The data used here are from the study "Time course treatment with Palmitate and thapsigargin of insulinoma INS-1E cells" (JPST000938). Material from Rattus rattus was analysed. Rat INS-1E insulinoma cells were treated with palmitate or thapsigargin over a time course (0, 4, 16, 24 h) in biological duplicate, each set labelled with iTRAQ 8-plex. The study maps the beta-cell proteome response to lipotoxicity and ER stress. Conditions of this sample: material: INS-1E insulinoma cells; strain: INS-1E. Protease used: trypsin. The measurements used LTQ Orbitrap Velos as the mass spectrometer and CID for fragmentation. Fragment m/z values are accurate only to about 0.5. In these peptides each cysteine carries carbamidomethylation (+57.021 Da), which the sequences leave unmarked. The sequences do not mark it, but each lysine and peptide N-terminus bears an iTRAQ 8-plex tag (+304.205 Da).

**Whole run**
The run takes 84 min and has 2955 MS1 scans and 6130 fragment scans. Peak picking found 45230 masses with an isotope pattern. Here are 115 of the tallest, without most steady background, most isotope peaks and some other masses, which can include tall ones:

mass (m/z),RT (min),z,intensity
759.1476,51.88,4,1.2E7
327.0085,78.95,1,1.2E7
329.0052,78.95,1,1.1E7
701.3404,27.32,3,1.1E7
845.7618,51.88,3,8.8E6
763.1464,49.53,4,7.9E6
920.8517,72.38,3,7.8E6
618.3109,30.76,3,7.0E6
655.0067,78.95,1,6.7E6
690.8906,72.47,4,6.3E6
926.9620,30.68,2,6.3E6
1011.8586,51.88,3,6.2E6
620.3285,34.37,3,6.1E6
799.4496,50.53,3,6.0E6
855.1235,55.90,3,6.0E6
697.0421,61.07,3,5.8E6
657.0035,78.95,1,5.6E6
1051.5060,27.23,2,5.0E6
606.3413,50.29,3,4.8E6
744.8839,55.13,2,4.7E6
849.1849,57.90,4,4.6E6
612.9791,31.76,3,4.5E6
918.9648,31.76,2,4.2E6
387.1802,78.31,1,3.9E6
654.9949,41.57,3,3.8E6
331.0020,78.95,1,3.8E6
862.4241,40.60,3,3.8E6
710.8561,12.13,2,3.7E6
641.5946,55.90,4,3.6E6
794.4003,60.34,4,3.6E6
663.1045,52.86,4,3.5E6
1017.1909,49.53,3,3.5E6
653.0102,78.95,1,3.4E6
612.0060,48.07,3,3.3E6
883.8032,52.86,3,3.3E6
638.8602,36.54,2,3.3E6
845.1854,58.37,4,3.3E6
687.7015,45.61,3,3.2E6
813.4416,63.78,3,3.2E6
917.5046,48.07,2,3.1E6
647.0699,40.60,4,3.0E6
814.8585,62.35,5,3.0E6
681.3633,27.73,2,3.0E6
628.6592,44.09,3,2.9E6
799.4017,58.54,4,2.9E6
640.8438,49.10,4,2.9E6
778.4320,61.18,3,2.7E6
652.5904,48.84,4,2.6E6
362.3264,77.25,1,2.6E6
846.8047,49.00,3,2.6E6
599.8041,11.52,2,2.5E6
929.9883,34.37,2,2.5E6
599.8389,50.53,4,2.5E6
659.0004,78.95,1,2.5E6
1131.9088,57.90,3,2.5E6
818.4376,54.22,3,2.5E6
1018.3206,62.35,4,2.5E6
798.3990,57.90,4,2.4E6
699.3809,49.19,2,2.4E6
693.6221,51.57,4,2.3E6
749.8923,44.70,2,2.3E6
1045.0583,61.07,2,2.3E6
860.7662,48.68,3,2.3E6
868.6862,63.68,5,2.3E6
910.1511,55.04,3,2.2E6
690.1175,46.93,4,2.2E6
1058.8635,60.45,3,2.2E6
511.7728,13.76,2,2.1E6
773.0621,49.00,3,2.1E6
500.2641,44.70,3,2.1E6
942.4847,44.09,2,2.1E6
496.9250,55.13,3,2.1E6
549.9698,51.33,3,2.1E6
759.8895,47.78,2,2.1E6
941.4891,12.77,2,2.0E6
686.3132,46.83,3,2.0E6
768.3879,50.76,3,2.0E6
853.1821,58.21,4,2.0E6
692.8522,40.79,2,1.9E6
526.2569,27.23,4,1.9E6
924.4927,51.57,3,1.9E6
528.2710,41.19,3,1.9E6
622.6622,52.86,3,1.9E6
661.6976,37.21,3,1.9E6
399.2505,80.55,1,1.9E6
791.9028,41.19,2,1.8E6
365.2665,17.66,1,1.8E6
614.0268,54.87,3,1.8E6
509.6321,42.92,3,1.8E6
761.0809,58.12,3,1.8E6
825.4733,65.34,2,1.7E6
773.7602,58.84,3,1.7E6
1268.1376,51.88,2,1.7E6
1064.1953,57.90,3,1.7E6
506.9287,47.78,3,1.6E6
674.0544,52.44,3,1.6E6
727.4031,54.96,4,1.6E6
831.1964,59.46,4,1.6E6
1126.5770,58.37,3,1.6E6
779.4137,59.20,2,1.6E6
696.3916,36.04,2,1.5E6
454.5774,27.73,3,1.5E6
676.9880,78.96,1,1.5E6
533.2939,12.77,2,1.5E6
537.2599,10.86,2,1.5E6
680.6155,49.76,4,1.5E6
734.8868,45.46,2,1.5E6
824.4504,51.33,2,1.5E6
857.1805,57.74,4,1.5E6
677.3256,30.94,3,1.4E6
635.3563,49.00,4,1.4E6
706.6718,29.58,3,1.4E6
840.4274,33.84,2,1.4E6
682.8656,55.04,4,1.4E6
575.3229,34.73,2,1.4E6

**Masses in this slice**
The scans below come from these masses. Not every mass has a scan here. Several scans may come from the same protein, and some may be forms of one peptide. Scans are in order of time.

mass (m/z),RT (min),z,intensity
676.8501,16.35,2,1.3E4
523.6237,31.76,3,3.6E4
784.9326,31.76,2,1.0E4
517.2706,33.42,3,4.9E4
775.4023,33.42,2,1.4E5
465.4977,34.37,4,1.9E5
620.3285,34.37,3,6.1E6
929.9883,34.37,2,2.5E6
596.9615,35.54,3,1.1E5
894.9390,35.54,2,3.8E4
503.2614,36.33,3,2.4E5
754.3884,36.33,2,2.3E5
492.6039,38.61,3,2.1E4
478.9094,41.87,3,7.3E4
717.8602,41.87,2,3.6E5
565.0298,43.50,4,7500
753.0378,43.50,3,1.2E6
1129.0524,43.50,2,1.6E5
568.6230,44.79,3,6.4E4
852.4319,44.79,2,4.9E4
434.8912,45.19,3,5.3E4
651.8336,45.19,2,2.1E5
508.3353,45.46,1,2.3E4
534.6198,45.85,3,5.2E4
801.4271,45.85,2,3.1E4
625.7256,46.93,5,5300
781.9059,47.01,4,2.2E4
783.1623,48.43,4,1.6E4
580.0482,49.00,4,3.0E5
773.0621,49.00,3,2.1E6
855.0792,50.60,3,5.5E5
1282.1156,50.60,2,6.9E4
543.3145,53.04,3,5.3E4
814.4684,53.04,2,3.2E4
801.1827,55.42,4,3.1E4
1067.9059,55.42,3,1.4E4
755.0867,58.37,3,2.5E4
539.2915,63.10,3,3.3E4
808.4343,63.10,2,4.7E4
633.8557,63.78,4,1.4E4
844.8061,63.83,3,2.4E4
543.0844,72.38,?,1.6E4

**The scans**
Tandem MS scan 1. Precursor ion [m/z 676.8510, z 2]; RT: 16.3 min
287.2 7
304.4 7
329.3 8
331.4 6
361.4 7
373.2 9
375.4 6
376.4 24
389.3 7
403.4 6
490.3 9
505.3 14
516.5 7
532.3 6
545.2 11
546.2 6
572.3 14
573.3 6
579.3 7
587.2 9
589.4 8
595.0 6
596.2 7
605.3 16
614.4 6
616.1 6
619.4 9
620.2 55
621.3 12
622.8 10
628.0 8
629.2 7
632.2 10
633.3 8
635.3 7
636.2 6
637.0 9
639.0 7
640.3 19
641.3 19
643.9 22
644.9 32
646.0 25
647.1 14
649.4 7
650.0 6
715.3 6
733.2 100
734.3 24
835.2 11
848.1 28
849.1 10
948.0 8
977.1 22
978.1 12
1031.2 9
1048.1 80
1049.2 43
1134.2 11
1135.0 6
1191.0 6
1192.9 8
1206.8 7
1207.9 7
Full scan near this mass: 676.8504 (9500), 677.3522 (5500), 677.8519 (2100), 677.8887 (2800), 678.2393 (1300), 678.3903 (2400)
Candidate peptides:
* AEEGGLSTER (confidence 45%)
Source protein: Spermatogenesis associated glutamate (E)-rich protein 4C like 3 (Speer4cl3, F1LX92, Rattus norvegicus), if the peptide is right
Fragment annotation:
y5	605.3
y8	848.1
y9	977.1
b1	376.4
b2	505.3
y5-H2O	587.2
b3-H2O	616.1
y8 M+1	849.1
y9 M+1	978.1

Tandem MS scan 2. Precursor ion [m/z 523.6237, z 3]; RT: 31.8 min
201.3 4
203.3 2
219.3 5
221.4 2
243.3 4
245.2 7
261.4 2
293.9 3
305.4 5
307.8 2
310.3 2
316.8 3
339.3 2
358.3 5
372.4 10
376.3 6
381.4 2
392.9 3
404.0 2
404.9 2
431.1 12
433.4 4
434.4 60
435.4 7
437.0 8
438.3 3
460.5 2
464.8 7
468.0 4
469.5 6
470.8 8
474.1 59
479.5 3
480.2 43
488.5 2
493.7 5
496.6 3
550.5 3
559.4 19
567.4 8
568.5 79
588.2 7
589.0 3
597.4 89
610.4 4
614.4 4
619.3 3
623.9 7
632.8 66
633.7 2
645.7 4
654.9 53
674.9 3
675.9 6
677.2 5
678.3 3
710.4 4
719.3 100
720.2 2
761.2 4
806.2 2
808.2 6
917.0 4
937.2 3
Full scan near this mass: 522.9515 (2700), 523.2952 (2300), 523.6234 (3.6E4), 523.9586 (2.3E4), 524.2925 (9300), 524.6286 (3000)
Candidate peptides:
* EPTEKDEL (confidence 99%)
Source protein: Endoplasmin (Hsp90b1, Q66HD0, Rattus norvegicus)
Fragment annotation:
y2	261.4
y3	376.3
y5²⁺	469.5
y7²⁺	568.5
b1	434.4
b5²⁺	597.4
b6²⁺	654.9
b7²⁺	719.3
y2-H2O	243.3
y7-H2O²⁺	559.4
b3-H2O	614.4
b4-H2O²⁺	372.4
b1 M+1	435.4

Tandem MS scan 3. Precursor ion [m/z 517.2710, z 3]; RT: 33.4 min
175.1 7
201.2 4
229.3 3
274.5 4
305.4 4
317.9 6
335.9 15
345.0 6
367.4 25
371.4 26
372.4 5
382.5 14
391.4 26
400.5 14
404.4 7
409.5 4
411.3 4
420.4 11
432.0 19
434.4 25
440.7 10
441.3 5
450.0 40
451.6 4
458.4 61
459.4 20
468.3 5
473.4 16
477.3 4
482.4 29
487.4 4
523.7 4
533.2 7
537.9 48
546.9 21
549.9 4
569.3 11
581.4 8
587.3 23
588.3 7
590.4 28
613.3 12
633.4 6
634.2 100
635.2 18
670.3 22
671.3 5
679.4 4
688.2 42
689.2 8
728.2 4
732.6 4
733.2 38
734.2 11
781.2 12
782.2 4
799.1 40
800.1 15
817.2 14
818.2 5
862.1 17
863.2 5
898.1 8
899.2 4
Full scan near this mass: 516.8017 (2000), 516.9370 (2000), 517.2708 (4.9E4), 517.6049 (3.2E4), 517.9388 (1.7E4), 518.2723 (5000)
Candidate peptides:
* EAEVETESPVR (confidence 99%)
Source protein: peptidylprolyl isomerase (Fkbp11, A6KCA2, Rattus norvegicus)
Fragment annotation:
y1	175.1
y3	371.4
y5	587.3
y7	817.2
b1	434.4
b3	634.2
b4	733.2
b5²⁺	432.0
b6²⁺	482.4
b7²⁺	546.9
b8²⁺	590.4
b6-H2O²⁺	473.4
b7-H2O²⁺	537.9
a2	477.3
y4 or y8²⁺	458.4
y6 or b10²⁺	688.2
y3 M+1	372.4
y5 M+1	588.3
b3 M+1	635.2
b4 M+1	734.2
y7 M+1	818.2

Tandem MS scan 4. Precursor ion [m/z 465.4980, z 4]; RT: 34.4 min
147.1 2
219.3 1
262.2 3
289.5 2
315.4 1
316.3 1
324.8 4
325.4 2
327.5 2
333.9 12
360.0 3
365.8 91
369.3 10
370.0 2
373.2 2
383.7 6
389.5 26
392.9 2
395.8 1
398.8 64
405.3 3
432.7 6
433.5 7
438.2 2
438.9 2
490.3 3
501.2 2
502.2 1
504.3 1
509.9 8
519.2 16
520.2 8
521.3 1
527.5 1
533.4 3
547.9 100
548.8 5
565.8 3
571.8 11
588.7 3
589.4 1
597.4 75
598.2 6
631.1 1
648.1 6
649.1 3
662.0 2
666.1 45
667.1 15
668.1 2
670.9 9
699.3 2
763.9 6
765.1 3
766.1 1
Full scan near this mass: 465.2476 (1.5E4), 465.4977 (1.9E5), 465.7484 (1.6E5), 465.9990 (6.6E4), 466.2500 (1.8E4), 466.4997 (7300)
Candidate peptides:
* KQNDVFGEADQ (confidence 99%)
Source protein: Rab GDP dissociation inhibitor alpha (Gdi1, P50398, Rattus norvegicus)
Fragment annotation:
y1	147.1
y5	519.2
y6	666.1
b1²⁺	369.3
b3²⁺	490.3
b4²⁺	547.9
b5²⁺	597.4
b6²⁺	670.9
b7²⁺	699.3
b8²⁺	763.9
y6 M+1	667.1

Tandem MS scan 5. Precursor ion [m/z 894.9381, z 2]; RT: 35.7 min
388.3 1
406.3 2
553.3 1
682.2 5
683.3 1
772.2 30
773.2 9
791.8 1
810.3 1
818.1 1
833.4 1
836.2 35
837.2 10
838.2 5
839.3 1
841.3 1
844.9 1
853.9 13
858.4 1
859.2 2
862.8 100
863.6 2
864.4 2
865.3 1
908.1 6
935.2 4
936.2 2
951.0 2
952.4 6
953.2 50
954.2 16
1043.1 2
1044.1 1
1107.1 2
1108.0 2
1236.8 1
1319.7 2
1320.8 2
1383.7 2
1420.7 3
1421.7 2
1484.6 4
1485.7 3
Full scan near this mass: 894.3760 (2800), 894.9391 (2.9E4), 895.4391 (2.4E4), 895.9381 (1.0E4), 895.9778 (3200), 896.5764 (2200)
Candidate peptides:
* TFEGVDPQTTSM[+15.9949]R (confidence 90%)
Source protein: Rab GDP dissociation inhibitor alpha (Gdi1, P50398, Rattus norvegicus)
Fragment annotation:
y7	836.2
y8	951.0
b3	682.2
b6	953.2
b6-H2O	935.2
b3 M+1	683.3
y7 M+1	837.2
b6-H2O M+1	936.2
b6 M+1	954.2

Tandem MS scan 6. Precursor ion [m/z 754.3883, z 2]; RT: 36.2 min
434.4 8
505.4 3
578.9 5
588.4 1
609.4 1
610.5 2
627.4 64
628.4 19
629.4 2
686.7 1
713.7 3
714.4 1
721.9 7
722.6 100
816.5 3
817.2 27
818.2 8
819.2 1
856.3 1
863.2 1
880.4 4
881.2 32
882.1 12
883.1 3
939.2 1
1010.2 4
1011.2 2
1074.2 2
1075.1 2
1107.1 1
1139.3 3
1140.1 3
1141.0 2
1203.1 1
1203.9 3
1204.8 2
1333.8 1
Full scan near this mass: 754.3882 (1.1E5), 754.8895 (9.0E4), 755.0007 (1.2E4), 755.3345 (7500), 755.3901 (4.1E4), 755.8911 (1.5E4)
Candidate peptides:
* EAM[+15.9949]NDPLLER (confidence 99%)
Source protein: ATP-dependent RNA helicase DHX15 (Dhx15, A0A8I5ZT94, Rattus norvegicus)
Fragment annotation:
y5	627.4
b1	434.4
b2	505.4
b5	881.2
b9	1333.8
y5 M+1	628.4
b5 M+1	882.1

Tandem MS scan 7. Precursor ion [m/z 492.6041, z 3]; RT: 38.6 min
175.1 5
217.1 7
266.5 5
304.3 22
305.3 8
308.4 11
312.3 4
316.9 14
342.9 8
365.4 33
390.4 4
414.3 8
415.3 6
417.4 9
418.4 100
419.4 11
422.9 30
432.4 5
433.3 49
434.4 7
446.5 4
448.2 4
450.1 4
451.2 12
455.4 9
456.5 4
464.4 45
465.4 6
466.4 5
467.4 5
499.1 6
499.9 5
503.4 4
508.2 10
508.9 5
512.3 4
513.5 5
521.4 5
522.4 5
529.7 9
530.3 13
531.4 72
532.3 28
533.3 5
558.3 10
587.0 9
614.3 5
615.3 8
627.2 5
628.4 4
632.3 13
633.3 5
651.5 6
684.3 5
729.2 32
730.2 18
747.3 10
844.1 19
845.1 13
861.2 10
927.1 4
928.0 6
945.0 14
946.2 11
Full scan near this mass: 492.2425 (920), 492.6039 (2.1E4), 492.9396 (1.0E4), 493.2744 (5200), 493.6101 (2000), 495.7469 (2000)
Candidate peptides:
* LITD[-18.0106]NTVEER (confidence 45%)
* LITDNT[-18.0106]VEER (confidence 40%)
* LIT[-18.0106]DNTVEER (confidence 5%)
Source protein: SWI/SNF related, matrix associated, actin dependent regulator of chromatin, subfamily a, member 1 (Smarca1, A0A8I5YCJ3, Rattus norvegicus)
Fragment annotation (top candidate):
y1	175.1
y2	304.3
y3	433.3
y6	747.3
y7	844.1
y7²⁺	422.9
y9²⁺	529.7
b1	418.4
b2	531.4
b3	632.3
b4	729.2
b8²⁺	587.0
b9²⁺	651.5
y5-H2O²⁺	308.4
b3-H2O	614.3
a2	503.4
b3²⁺ or y5²⁺	316.9
b4²⁺ or y6-H2O²⁺	365.4
y5-H2O or b3-NH3	615.3
b1 M+1	419.4
y3 M+1	434.4
b4 M+1	730.2

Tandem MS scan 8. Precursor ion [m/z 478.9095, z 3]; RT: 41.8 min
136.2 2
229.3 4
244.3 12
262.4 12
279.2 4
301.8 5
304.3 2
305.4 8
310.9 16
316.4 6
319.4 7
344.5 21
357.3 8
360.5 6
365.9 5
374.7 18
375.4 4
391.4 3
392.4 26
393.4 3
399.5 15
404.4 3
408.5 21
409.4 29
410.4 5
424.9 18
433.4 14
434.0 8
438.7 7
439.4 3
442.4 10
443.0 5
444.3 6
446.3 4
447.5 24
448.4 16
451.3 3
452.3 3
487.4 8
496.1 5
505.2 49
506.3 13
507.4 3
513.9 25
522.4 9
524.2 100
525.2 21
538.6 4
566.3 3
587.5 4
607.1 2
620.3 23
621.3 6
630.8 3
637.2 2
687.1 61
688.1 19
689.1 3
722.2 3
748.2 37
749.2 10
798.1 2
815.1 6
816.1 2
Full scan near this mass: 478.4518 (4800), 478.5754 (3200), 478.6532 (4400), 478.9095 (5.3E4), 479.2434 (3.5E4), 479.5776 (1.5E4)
Candidate peptides:
* SLDQYDFSR (confidence 99%)
Source protein: Calmodulin regulated spectrin-associated protein family, member 3 (Camsap3, A0A8I6AHT4, Rattus norvegicus)
Fragment annotation:
y3	409.4
y4	524.2
y5	687.1
y5²⁺	344.5
y6²⁺	408.5
y8²⁺	522.4
b1	392.4
b2	505.2
b3	620.3
b4	748.2
b4²⁺	374.7
b8²⁺	630.8
y4²⁺ or y2	262.4
b1 M+1	393.4
y3 M+1	410.4
b2 M+1	506.3
y4 M+1	525.2
b3 M+1	621.3
y5 M+1	688.1
b4 M+1	749.2

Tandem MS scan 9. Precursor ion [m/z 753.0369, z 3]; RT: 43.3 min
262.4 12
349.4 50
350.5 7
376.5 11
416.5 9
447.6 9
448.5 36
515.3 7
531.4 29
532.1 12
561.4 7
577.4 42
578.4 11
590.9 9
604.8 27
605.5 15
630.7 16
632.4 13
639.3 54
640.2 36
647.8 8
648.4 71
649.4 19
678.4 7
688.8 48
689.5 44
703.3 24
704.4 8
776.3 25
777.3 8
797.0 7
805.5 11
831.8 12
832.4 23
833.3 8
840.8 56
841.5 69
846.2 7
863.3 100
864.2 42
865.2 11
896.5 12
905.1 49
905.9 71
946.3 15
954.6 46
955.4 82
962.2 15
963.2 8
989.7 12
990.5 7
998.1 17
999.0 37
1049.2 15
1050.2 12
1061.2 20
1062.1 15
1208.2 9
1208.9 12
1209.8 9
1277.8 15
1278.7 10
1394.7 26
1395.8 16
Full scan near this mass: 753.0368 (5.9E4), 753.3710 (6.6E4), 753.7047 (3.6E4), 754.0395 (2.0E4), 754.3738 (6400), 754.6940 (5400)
Candidate peptides:
* AANAAENDFSVSQAEVSSR (confidence 99%)
Source protein: ATP-binding cassette sub-family F member 1 (Abcf1, Q6MG08, Rattus norvegicus)
Fragment annotation:
y2	262.4
y3	349.4
y4	448.5
y5	577.4
y7	776.3
y8	863.3
b3	561.4
b4	632.4
b5	703.3
b6	832.4
b9²⁺	604.8
b11	1394.7
b13²⁺	805.5
b14²⁺	840.8
b16²⁺	955.4
b17²⁺	999.0
y8-NH3	846.2
b10-H2O²⁺	639.3
b11-H2O²⁺	688.8
b15-H2O²⁺	896.5
b17-H2O²⁺	989.7
y6 or b10²⁺	648.4
y17²⁺ or b15²⁺	905.9
y3 M+1	350.5
y5 M+1	578.4
b5 M+1	704.4
y7 M+1	777.3
b6 M+1	833.3
y8 M+1	864.2
b11 M+1	1395.8

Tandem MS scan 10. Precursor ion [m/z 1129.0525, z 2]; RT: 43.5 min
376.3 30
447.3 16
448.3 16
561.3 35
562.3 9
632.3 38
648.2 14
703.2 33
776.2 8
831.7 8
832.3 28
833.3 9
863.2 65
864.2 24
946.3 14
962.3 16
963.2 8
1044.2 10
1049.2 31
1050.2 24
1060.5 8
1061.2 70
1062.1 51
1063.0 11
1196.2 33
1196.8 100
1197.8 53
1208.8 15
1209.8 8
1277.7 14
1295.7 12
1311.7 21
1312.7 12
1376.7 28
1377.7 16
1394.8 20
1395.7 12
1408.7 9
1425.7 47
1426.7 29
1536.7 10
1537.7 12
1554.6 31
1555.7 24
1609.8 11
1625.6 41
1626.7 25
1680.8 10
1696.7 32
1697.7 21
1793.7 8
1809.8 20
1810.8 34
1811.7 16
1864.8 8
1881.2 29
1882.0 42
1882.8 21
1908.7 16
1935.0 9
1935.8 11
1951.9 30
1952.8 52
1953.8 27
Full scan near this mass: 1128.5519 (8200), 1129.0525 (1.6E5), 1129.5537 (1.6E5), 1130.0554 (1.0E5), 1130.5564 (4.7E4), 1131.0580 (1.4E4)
The same neutral mass as scan 9, at another charge and at about the same time. Recurring here: that scan's b3, b4, b5, b6, b11, y4, y7 and y8.
Candidate peptides:
* AANAAENDFSVSQAEVSSR (confidence 99%)
Source protein: ATP-binding cassette sub-family F member 1 (Abcf1, Q6MG08, Rattus norvegicus)
Fragment annotation:
y4	448.3
y6	648.2
y7	776.2
y8	863.2
y9	962.3
y10	1049.2
y11	1196.8
y12	1311.7
y13	1425.7
y14	1554.6
y15	1625.6
y16	1696.7
y17	1810.8
y18	1882.0
b1	376.3
b2	447.3
b3	561.3
b4	632.3
b5	703.2
b6	832.3
b7	946.3
b8	1061.2
b10	1295.7
b11	1394.8
b13	1609.8
b14	1680.8
b15	1809.8
b16	1908.7
y14-H2O	1536.7
y17-NH3	1793.7
y18-NH3	1864.8
b11-H2O	1376.7
b3 M+1	562.3
b6 M+1	833.3
y8 M+1	864.2
y9 M+1	963.2
y10 M+1	1050.2
b8 M+1	1062.1
y11 M+1	1197.8
y12 M+1	1312.7
b11-H2O M+1	1377.7
b11 M+1	1395.7
y13 M+1	1426.7
y14 M+1	1555.7
y15 M+1	1626.7
y16 M+1	1697.7
y17 M+1	1811.7
y18 M+1	1882.8

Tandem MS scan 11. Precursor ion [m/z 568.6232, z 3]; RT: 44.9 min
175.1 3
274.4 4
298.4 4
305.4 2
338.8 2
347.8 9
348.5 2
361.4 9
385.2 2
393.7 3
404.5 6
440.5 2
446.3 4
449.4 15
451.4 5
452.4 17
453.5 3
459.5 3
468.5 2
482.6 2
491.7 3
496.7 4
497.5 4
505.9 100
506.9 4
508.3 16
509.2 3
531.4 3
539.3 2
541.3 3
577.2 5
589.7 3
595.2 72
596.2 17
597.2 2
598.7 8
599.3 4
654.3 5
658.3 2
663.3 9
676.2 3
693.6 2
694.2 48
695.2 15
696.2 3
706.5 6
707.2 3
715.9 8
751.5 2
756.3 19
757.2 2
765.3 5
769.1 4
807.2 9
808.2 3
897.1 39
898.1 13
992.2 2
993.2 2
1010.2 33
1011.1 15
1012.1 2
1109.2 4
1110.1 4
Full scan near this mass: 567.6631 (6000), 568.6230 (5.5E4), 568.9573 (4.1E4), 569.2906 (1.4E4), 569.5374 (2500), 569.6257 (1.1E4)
Candidate peptides:
* FSDDQLVSM[+15.9949]SVR (confidence 99%)
Source protein: Transcription factor MafA (Mafa, D3ZNT6, Rattus norvegicus) (or a close relative)
Fragment annotation:
y1	175.1
y3	361.4
y4	508.3
y5	595.2
y6	694.2
y6²⁺	347.8
y7	807.2
b1	452.4
b2	539.3
b3	654.3
b5	897.1
b5²⁺	449.4
b6	1010.2
b6²⁺	505.9
b8²⁺	598.7
b10²⁺	715.9
b11²⁺	765.3
y5-H2O	577.2
b9-H2O²⁺	663.3
b11-H2O²⁺	756.3
b1 M+1	453.5
y4 M+1	509.2
y5 M+1	596.2
y6 M+1	695.2
y7 M+1	808.2
b5 M+1	898.1
b6 M+1	1011.1

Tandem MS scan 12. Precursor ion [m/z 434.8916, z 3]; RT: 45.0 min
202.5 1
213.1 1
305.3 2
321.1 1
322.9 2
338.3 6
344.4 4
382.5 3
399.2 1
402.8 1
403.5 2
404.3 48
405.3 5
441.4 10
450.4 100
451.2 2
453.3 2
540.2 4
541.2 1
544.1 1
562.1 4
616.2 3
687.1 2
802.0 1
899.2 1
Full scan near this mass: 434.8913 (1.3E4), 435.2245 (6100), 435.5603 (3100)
Candidate peptides:
* VPDFSDYR (confidence 99%)
Source protein: Cytochrome b-c1 complex subunit Rieske, mitochondrial (Uqcrfs1, P20788, Rattus norvegicus)
Fragment annotation:
y2	338.3
y4	540.2
y5²⁺	344.4
y7²⁺	450.4
b1	404.3
b3	616.2
b4²⁺	382.5
y7-H2O²⁺	441.4
b1 M+1	405.3
y4 M+1	541.2

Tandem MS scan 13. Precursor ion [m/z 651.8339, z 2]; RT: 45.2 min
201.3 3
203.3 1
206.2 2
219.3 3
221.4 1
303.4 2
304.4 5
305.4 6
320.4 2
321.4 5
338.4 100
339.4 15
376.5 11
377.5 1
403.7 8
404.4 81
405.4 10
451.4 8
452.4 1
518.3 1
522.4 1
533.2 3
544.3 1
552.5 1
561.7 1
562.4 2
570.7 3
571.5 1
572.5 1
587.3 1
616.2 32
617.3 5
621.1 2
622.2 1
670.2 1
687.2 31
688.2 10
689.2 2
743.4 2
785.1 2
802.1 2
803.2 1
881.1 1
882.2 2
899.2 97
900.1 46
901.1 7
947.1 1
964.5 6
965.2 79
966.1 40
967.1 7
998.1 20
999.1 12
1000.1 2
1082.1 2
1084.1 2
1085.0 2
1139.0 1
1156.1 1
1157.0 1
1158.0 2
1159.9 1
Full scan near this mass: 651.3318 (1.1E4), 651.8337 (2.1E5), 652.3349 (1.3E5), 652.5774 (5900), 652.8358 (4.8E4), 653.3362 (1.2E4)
Same neutral mass as scan 12, at another charge and at about the same time. Recurring here: that scan's b1, b3 and y2.
Candidate peptides:
* VPDFSDYR (confidence 90%)
Source protein: Cytochrome b-c1 complex subunit Rieske, mitochondrial (Uqcrfs1, P20788, Rattus norvegicus)
Fragment annotation:
y2	338.4
y5	687.2
y6	802.1
y7	899.2
b1	404.4
b3	616.2
b6	965.2
b1 M+1	405.4
b3 M+1	617.3
y5 M+1	688.2
y6 M+1	803.2
y7 M+1	900.1
b6 M+1	966.1

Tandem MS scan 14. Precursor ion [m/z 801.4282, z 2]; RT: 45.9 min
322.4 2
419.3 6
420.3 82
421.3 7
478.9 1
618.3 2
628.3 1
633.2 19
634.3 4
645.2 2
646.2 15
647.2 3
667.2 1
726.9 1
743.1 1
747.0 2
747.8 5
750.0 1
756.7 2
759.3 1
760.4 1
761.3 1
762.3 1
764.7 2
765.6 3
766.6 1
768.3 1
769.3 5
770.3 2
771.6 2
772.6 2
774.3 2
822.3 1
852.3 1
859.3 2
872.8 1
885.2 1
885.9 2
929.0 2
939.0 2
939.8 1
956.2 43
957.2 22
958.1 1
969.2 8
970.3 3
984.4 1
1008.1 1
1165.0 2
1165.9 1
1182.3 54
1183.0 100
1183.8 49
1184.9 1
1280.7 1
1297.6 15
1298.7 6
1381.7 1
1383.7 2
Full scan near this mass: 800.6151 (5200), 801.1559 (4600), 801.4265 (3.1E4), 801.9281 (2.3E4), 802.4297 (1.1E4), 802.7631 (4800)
Candidate peptides:
* DPEPPEPLTFR (confidence 99%)
Source protein: Protein bassoon (Bsn, O88778, Rattus norvegicus)
Fragment annotation:
y5	633.2
y7	859.3
y8	956.2
y10	1182.3
b1	420.3
b3	646.2
b6	969.2
b1 M+1	421.3
y5 M+1	634.3
b3 M+1	647.2
y8 M+1	957.2
b6 M+1	970.3

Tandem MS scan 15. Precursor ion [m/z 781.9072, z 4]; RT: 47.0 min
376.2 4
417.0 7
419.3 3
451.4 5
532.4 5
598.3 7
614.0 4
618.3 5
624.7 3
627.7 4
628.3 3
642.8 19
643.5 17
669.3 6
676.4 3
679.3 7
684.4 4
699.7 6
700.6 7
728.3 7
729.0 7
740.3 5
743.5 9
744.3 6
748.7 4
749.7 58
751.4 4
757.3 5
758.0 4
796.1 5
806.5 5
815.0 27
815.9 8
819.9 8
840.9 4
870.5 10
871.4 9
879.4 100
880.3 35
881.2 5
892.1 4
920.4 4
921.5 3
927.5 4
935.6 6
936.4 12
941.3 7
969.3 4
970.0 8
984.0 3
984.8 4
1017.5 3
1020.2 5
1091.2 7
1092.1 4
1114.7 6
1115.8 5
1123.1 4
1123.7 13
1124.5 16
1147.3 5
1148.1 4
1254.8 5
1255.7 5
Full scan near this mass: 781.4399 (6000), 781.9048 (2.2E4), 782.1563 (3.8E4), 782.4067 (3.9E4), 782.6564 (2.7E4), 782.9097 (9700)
Candidate peptides:
* NIM[+15.9949]AEPDYIEDDNPELIRPQK (confidence 99%)
Source protein: Uncharacterized protein LOC498796 (LOC498796, A6JM09, Rattus norvegicus)
Fragment annotation:
y1	451.4
y3	676.4
y8²⁺	642.8
y11²⁺	815.0
y13²⁺	936.4
y14²⁺	1017.5
y16²⁺	1123.7
y16³⁺	749.7
b1	419.3
b2	532.4
b3	679.3
y12-H2O²⁺	870.5
y16-H2O³⁺	743.5
b5 or y12²⁺	879.4

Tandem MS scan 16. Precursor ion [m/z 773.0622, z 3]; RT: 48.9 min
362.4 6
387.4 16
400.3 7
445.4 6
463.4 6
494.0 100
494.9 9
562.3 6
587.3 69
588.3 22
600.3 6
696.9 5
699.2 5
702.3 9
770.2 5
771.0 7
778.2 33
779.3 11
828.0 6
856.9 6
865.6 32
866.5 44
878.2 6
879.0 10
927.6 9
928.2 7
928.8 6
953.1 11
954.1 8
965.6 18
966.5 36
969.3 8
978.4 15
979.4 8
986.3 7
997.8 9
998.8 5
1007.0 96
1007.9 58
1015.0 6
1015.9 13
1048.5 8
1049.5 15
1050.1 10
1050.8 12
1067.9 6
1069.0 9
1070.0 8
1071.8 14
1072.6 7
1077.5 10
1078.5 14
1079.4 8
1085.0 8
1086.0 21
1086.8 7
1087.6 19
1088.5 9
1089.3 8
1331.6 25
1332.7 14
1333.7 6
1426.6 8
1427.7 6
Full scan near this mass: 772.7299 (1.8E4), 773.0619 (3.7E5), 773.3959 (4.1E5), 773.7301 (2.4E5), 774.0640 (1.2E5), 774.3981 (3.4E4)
Candidate peptides:
* GTVTDFSGFDGRADAEVLR (confidence 99%)
Source protein: Annexin A5 (Anxa5, P14668, Rattus norvegicus)
Fragment annotation:
y5	587.3
y6	702.3
y9	986.3
y9²⁺	494.0
y13²⁺	696.9
y14²⁺	770.2
y15²⁺	828.0
y17²⁺	928.2
y18²⁺	978.4
b2	463.4
b3	562.3
b5	778.2
b10	1331.6
b14²⁺	865.6
b16²⁺	966.5
b17²⁺	1015.9
b18²⁺	1071.8
b2-H2O	445.4
b14-H2O²⁺	856.9
y3 or y7²⁺	387.4
b17-H2O²⁺ or b17-NH3²⁺	1007.0
y5 M+1	588.3
b5 M+1	779.3
b10 M+1	1332.7

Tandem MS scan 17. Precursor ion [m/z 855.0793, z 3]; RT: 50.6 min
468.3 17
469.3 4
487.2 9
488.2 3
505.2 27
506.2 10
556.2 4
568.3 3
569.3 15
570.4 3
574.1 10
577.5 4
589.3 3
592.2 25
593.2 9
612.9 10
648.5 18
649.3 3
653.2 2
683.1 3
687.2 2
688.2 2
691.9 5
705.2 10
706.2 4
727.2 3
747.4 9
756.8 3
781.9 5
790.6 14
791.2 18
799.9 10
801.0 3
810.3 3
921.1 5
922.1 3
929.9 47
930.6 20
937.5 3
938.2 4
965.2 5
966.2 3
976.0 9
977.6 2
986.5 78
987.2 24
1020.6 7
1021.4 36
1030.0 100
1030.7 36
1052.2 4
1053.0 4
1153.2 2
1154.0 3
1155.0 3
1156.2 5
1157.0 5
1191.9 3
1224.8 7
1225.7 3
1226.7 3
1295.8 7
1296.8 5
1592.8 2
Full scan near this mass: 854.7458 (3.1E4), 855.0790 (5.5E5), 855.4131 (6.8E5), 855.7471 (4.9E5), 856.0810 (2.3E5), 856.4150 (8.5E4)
Candidate peptides:
* YTPSGQSGAAASESLFISN[+0.9840]HAY (confidence 95%)
Source protein: Fructose-bisphosphate aldolase A (Aldoa, P05065, Rattus norvegicus)
Fragment annotation:
y4	505.2
y5	592.2
y6	705.2
b1	468.3
b2	569.3
b5	810.3
b10²⁺	612.9
b11	1295.8
b11²⁺	648.5
b12²⁺	691.9
b14²⁺	799.9
b16²⁺	929.9
b17²⁺	986.5
b18²⁺	1030.0
b20²⁺	1156.2
y4-H2O	487.2
y5-H2O	574.1
b13-H2O²⁺	747.4
b17-H2O²⁺	977.6
b18-H2O²⁺	1021.4
b1 M+1	469.3
y4 M+1	506.2
b2 M+1	570.4
y5 M+1	593.2
y6 M+1	706.2
b11 M+1	1296.8

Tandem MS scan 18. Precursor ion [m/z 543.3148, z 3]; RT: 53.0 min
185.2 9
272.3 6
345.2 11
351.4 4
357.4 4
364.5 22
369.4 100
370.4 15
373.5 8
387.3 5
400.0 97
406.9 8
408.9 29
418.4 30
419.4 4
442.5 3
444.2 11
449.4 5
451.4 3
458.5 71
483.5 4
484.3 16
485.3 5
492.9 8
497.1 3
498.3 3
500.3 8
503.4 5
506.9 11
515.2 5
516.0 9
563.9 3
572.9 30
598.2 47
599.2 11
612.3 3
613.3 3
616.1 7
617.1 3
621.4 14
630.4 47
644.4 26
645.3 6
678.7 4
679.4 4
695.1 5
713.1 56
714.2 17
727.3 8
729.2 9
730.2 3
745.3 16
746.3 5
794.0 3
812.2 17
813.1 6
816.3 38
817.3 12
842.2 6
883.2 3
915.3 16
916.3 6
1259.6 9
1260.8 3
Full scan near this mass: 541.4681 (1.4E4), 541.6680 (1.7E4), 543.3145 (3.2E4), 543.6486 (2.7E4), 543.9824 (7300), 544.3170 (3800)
Candidate peptides:
* LILTAVDGGDPPR (confidence 99%)
Source protein: RCG49295, isoform CRA_h (Pcdhgb2, A6J391, Rattus norvegicus)
Fragment annotation:
y3	369.4
y3²⁺	185.2
y6	598.2
y7	713.1
y8	812.2
y8²⁺	406.9
y9	883.2
y10²⁺	492.9
b1	418.4
b3	644.4
b4	745.3
b5	816.3
b5²⁺	408.9
b6	915.3
b6²⁺	458.5
b7²⁺	516.0
b9²⁺	572.9
b10	1259.6
b10²⁺	630.4
b11²⁺	678.7
y7-H2O	695.1
b7-H2O²⁺	506.9
b9-H2O²⁺	563.9
b10-H2O²⁺	621.4
a2	503.4
y4 or y10-NH3²⁺	484.3
b12²⁺ or b4-H2O	727.3
y3 M+1	370.4
b1 M+1	419.4
y6 M+1	599.2
b3 M+1	645.3
y7 M+1	714.2
b4 M+1	746.3
y8 M+1	813.1
b5 M+1	817.3
b6 M+1	916.3
b10 M+1	1260.8

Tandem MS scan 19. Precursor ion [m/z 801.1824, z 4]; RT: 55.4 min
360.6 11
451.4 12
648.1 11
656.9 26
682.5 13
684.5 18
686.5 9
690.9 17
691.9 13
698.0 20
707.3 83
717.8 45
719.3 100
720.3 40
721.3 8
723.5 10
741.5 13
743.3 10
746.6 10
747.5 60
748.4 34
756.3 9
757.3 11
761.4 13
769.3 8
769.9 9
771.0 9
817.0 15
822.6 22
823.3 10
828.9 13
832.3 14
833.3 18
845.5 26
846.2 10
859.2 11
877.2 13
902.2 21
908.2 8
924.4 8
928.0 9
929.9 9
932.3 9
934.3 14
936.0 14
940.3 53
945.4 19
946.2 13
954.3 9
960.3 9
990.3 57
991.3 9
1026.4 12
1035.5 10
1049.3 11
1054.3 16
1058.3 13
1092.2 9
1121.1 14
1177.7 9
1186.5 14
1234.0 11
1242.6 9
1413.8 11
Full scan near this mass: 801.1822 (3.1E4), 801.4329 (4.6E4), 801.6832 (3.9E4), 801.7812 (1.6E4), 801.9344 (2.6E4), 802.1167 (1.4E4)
Candidate peptides:
* GSLSALTYNTSIDEDNTVALLPNGK (confidence 90%)
Source protein: Ribonuclease P protein subunit p40 (Rpp40, Q5BK64, Rattus norvegicus)
Fragment annotation:
y4	719.3
y5	832.3
y6	945.4
y13²⁺	845.5
b6	833.3
b12²⁺	757.3

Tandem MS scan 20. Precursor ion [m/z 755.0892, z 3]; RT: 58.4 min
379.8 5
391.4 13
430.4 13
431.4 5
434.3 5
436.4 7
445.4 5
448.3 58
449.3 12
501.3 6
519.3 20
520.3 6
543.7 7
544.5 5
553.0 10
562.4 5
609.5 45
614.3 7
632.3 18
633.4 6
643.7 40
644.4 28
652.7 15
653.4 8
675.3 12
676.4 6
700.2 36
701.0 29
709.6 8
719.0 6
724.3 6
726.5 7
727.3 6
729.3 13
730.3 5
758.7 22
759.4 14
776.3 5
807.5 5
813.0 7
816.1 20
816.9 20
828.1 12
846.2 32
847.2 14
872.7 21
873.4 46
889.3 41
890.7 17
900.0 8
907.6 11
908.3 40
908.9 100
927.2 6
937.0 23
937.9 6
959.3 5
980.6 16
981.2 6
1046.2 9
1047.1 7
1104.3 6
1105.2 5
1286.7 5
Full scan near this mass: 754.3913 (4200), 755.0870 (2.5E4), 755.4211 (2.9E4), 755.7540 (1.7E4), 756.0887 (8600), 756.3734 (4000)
Candidate peptides:
* EQITISQLSLVDLAGSER (confidence 90%)
Source protein: Kinesin family member 23 (Kif23, A0A8I6GJ20, Rattus norvegicus)
Fragment annotation:
y3	391.4
y4	448.3
y5	519.3
y6	632.3
y8	846.2
y12²⁺	644.4
b1	434.3
b2	562.4
b3	675.3
b4	776.3
b5	889.3
b7²⁺	553.0
b8²⁺	609.5
b9²⁺	652.7
b10²⁺	709.6
b13²⁺	873.4
b14²⁺	908.9
b15²⁺	937.0
b16²⁺	980.6
y5-H2O	501.3
y6-H2O	614.3
y7-H2O	729.3
b9-H2O	1286.7
b12-H2O²⁺	807.5
b4-NH3 or b11²⁺	759.4
y4 M+1	449.3
y5 M+1	520.3
y6 M+1	633.4
b3 M+1	676.4
y8 M+1	847.2

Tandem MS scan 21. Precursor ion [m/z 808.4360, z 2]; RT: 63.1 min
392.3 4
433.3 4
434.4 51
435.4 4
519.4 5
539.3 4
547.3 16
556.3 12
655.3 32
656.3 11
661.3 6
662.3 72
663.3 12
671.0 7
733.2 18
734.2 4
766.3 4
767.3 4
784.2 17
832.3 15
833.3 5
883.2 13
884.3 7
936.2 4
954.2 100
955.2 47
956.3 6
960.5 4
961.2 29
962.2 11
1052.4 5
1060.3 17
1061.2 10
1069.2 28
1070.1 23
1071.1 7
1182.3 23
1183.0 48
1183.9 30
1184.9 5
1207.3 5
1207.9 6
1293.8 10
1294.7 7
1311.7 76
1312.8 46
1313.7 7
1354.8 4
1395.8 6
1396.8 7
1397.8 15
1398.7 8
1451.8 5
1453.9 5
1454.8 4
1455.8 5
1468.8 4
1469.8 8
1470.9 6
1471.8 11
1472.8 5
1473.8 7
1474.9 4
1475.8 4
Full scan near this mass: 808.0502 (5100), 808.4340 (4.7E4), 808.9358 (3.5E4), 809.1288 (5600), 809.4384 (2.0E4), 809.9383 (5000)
Candidate peptides:
* ELDAVEVFFSR (confidence 99%)
Source protein: Alpha/beta hydrolase domain-containing protein 17C (Abhd17c, B5DFK7, Rattus norvegicus)
Fragment annotation:
y4	556.3
y5	655.3
y6	784.2
y7	883.2
y8	954.2
y9	1069.2
y10	1182.3
b1	434.4
b2	547.3
b3	662.3
b4	733.2
b5	832.3
b6	961.2
b7	1060.3
y6-H2O	766.3
y9-NH3	1052.4
a2	519.4
b1 M+1	435.4
y5 M+1	656.3
b3 M+1	663.3
b4 M+1	734.2
b5 M+1	833.3
y7 M+1	884.3
y8 M+1	955.2
b6 M+1	962.2
b7 M+1	1061.2
y9 M+1	1070.1

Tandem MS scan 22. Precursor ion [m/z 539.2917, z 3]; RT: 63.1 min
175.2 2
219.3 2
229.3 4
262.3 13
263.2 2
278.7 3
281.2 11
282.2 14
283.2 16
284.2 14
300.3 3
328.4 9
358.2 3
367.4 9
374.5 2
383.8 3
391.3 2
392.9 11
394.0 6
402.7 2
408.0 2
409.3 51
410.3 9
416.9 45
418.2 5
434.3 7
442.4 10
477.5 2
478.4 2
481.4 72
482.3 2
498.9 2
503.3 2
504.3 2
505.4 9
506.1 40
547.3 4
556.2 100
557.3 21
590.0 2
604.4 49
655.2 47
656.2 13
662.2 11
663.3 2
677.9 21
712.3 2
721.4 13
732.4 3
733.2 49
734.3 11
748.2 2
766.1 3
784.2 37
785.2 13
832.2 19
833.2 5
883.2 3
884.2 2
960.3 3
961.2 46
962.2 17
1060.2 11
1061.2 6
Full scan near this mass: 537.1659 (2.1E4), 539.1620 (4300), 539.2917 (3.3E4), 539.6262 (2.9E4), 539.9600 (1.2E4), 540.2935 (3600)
Same neutral mass as scan 21, in a different charge state and at about the same time. Recurring here: that scan's b4, b5, b6, b7, y4, y5, y6 and y7.
Candidate peptides:
* ELDAVEVFFSR (confidence 99%)
Source protein: Alpha/beta hydrolase domain-containing protein 17C (Abhd17c, B5DFK7, Rattus norvegicus)
Fragment annotation:
y3	409.3
y4	556.2
y5	655.2
y5²⁺	328.4
y6	784.2
y6²⁺	392.9
y7	883.2
y7²⁺	442.4
y8²⁺	477.5
b2	547.3
b3	662.2
b4	733.2
b5	832.2
b5²⁺	416.9
b6	961.2
b6²⁺	481.4
b7	1060.2
b8²⁺	604.4
b9²⁺	677.9
b10²⁺	721.4
b10-H2O²⁺	712.3
y3 M+1	410.3
y4 M+1	557.3
y5 M+1	656.2
b3 M+1	663.3
b4 M+1	734.3
y6 M+1	785.2
b5 M+1	833.2
y7 M+1	884.2
b6 M+1	962.2
b7 M+1	1061.2

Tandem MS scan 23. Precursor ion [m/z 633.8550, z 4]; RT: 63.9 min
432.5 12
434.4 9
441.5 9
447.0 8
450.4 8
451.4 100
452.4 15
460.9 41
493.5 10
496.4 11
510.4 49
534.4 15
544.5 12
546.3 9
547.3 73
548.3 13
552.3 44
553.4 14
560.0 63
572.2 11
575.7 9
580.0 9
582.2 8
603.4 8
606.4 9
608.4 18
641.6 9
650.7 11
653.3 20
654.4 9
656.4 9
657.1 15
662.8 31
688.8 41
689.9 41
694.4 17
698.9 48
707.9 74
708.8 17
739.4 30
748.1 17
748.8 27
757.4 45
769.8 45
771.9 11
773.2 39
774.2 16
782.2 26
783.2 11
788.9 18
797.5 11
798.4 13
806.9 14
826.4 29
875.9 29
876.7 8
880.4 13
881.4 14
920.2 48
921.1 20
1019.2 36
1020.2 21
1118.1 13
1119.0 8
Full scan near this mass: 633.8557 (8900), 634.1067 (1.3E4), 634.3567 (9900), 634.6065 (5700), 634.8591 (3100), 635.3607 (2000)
Candidate peptides:
* ELPEFVVYQEIVETTK (confidence 99%)
Source protein: DEAH-box helicase 37 (Dhx37, A0ABK0LZ73, Rattus norvegicus)
Fragment annotation:
y1	451.4
y2	552.3
y3	653.3
y4	782.2
y5	881.4
y9²⁺	707.9
y10²⁺	757.4
y11²⁺	806.9
y12²⁺	880.4
b2	547.3
b4	773.2
b5	920.2
b6	1019.2
b10²⁺	769.8
b11²⁺	826.4
b12²⁺	875.9
y1 M+1	452.4
b2 M+1	548.3
y2 M+1	553.4
y3 M+1	654.4
b4 M+1	774.2
y4 M+1	783.2
b5 M+1	921.1
b6 M+1	1020.2

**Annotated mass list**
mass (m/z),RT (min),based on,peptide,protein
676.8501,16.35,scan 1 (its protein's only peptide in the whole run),AEEGGLSTER (only a guess),"Speer4cl3, if the peptide is right (rests on one peptide)"
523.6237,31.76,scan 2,EPTEKDEL,Hsp90b1
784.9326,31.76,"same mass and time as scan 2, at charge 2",EPTEKDEL,Hsp90b1
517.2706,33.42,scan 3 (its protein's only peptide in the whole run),EAEVETESPVR,Fkbp11 (rests on one peptide)
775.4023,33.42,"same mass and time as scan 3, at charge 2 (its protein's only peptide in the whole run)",EAEVETESPVR,Fkbp11 (rests on one peptide)
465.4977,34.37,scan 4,KQNDVFGEADQ,Gdi1
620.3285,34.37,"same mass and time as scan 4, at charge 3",KQNDVFGEADQ,Gdi1
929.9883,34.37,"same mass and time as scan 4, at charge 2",KQNDVFGEADQ,Gdi1
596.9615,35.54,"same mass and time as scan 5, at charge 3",TFEGVDPQTTSM[+15.9949]R,Gdi1
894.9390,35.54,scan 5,TFEGVDPQTTSM[+15.9949]R,Gdi1
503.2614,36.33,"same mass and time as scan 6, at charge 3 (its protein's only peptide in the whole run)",EAM[+15.9949]NDPLLER,Dhx15 (rests on one peptide)
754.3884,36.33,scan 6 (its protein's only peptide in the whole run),EAM[+15.9949]NDPLLER,Dhx15 (rests on one peptide)
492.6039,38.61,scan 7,LITD[-18.0106]NTVEER (site uncertain),Smarca1
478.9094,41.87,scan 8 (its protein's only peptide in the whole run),SLDQYDFSR,Camsap3 (rests on one peptide)
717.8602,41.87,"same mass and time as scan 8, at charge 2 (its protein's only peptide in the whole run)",SLDQYDFSR,Camsap3 (rests on one peptide)
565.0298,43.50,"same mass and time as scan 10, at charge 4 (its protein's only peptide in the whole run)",AANAAENDFSVSQAEVSSR,Abcf1 (rests on one peptide)
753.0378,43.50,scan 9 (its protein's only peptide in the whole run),AANAAENDFSVSQAEVSSR,Abcf1 (rests on one peptide)
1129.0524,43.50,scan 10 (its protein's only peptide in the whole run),AANAAENDFSVSQAEVSSR,Abcf1 (rests on one peptide)
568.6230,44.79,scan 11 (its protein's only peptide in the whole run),FSDDQLVSM[+15.9949]SVR,Mafa (or a close relative) (rests on one peptide)
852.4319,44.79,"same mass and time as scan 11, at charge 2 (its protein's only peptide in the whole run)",FSDDQLVSM[+15.9949]SVR,Mafa (or a close relative) (rests on one peptide)
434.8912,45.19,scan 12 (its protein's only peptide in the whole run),VPDFSDYR,Uqcrfs1 (rests on one peptide)
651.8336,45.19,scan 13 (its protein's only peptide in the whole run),VPDFSDYR,Uqcrfs1 (rests on one peptide)
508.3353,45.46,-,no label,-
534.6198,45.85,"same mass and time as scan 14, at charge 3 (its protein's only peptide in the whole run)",DPEPPEPLTFR,Bsn (rests on one peptide)
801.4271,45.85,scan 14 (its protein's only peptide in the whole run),DPEPPEPLTFR,Bsn (rests on one peptide)
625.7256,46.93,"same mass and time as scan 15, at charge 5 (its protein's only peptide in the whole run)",NIM[+15.9949]AEPDYIEDDNPELIRPQK,Uncharacterized protein LOC498796 (A6JM09) (rests on one peptide)
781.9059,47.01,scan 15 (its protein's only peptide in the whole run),NIM[+15.9949]AEPDYIEDDNPELIRPQK,Uncharacterized protein LOC498796 (A6JM09) (rests on one peptide)
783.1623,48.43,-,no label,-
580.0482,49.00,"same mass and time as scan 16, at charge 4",GTVTDFSGFDGRADAEVLR,Anxa5
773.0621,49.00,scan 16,GTVTDFSGFDGRADAEVLR,Anxa5
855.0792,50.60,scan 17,YTPSGQSGAAASESLFISN[+0.9840]HAY,Aldoa
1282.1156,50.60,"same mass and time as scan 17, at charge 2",YTPSGQSGAAASESLFISN[+0.9840]HAY,Aldoa
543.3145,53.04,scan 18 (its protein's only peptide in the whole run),LILTAVDGGDPPR,Pcdhgb2 (rests on one peptide)
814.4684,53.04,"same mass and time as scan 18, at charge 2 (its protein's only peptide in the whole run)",LILTAVDGGDPPR,Pcdhgb2 (rests on one peptide)
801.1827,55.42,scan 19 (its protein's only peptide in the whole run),GSLSALTYNTSIDEDNTVALLPNGK,Rpp40 (rests on one peptide)
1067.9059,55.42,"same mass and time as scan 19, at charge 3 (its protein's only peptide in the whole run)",GSLSALTYNTSIDEDNTVALLPNGK,Rpp40 (rests on one peptide)
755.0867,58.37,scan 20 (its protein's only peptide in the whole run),EQITISQLSLVDLAGSER,Kif23 (rests on one peptide)
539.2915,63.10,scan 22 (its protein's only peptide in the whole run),ELDAVEVFFSR,Abhd17c (rests on one peptide)
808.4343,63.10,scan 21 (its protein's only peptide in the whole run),ELDAVEVFFSR,Abhd17c (rests on one peptide)
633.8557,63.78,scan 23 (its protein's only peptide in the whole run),ELPEFVVYQEIVETTK,Dhx37 (rests on one peptide)
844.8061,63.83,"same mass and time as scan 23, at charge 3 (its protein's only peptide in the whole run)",ELPEFVVYQEIVETTK,Dhx37 (rests on one peptide)
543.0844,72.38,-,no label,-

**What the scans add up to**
- Scans 4 and 5: 2 peptides of Rab GDP dissociation inhibitor alpha (Gdi1, P50398, Rattus norvegicus). These scans cover residues 157-169 and 437-447 of its 447 residues.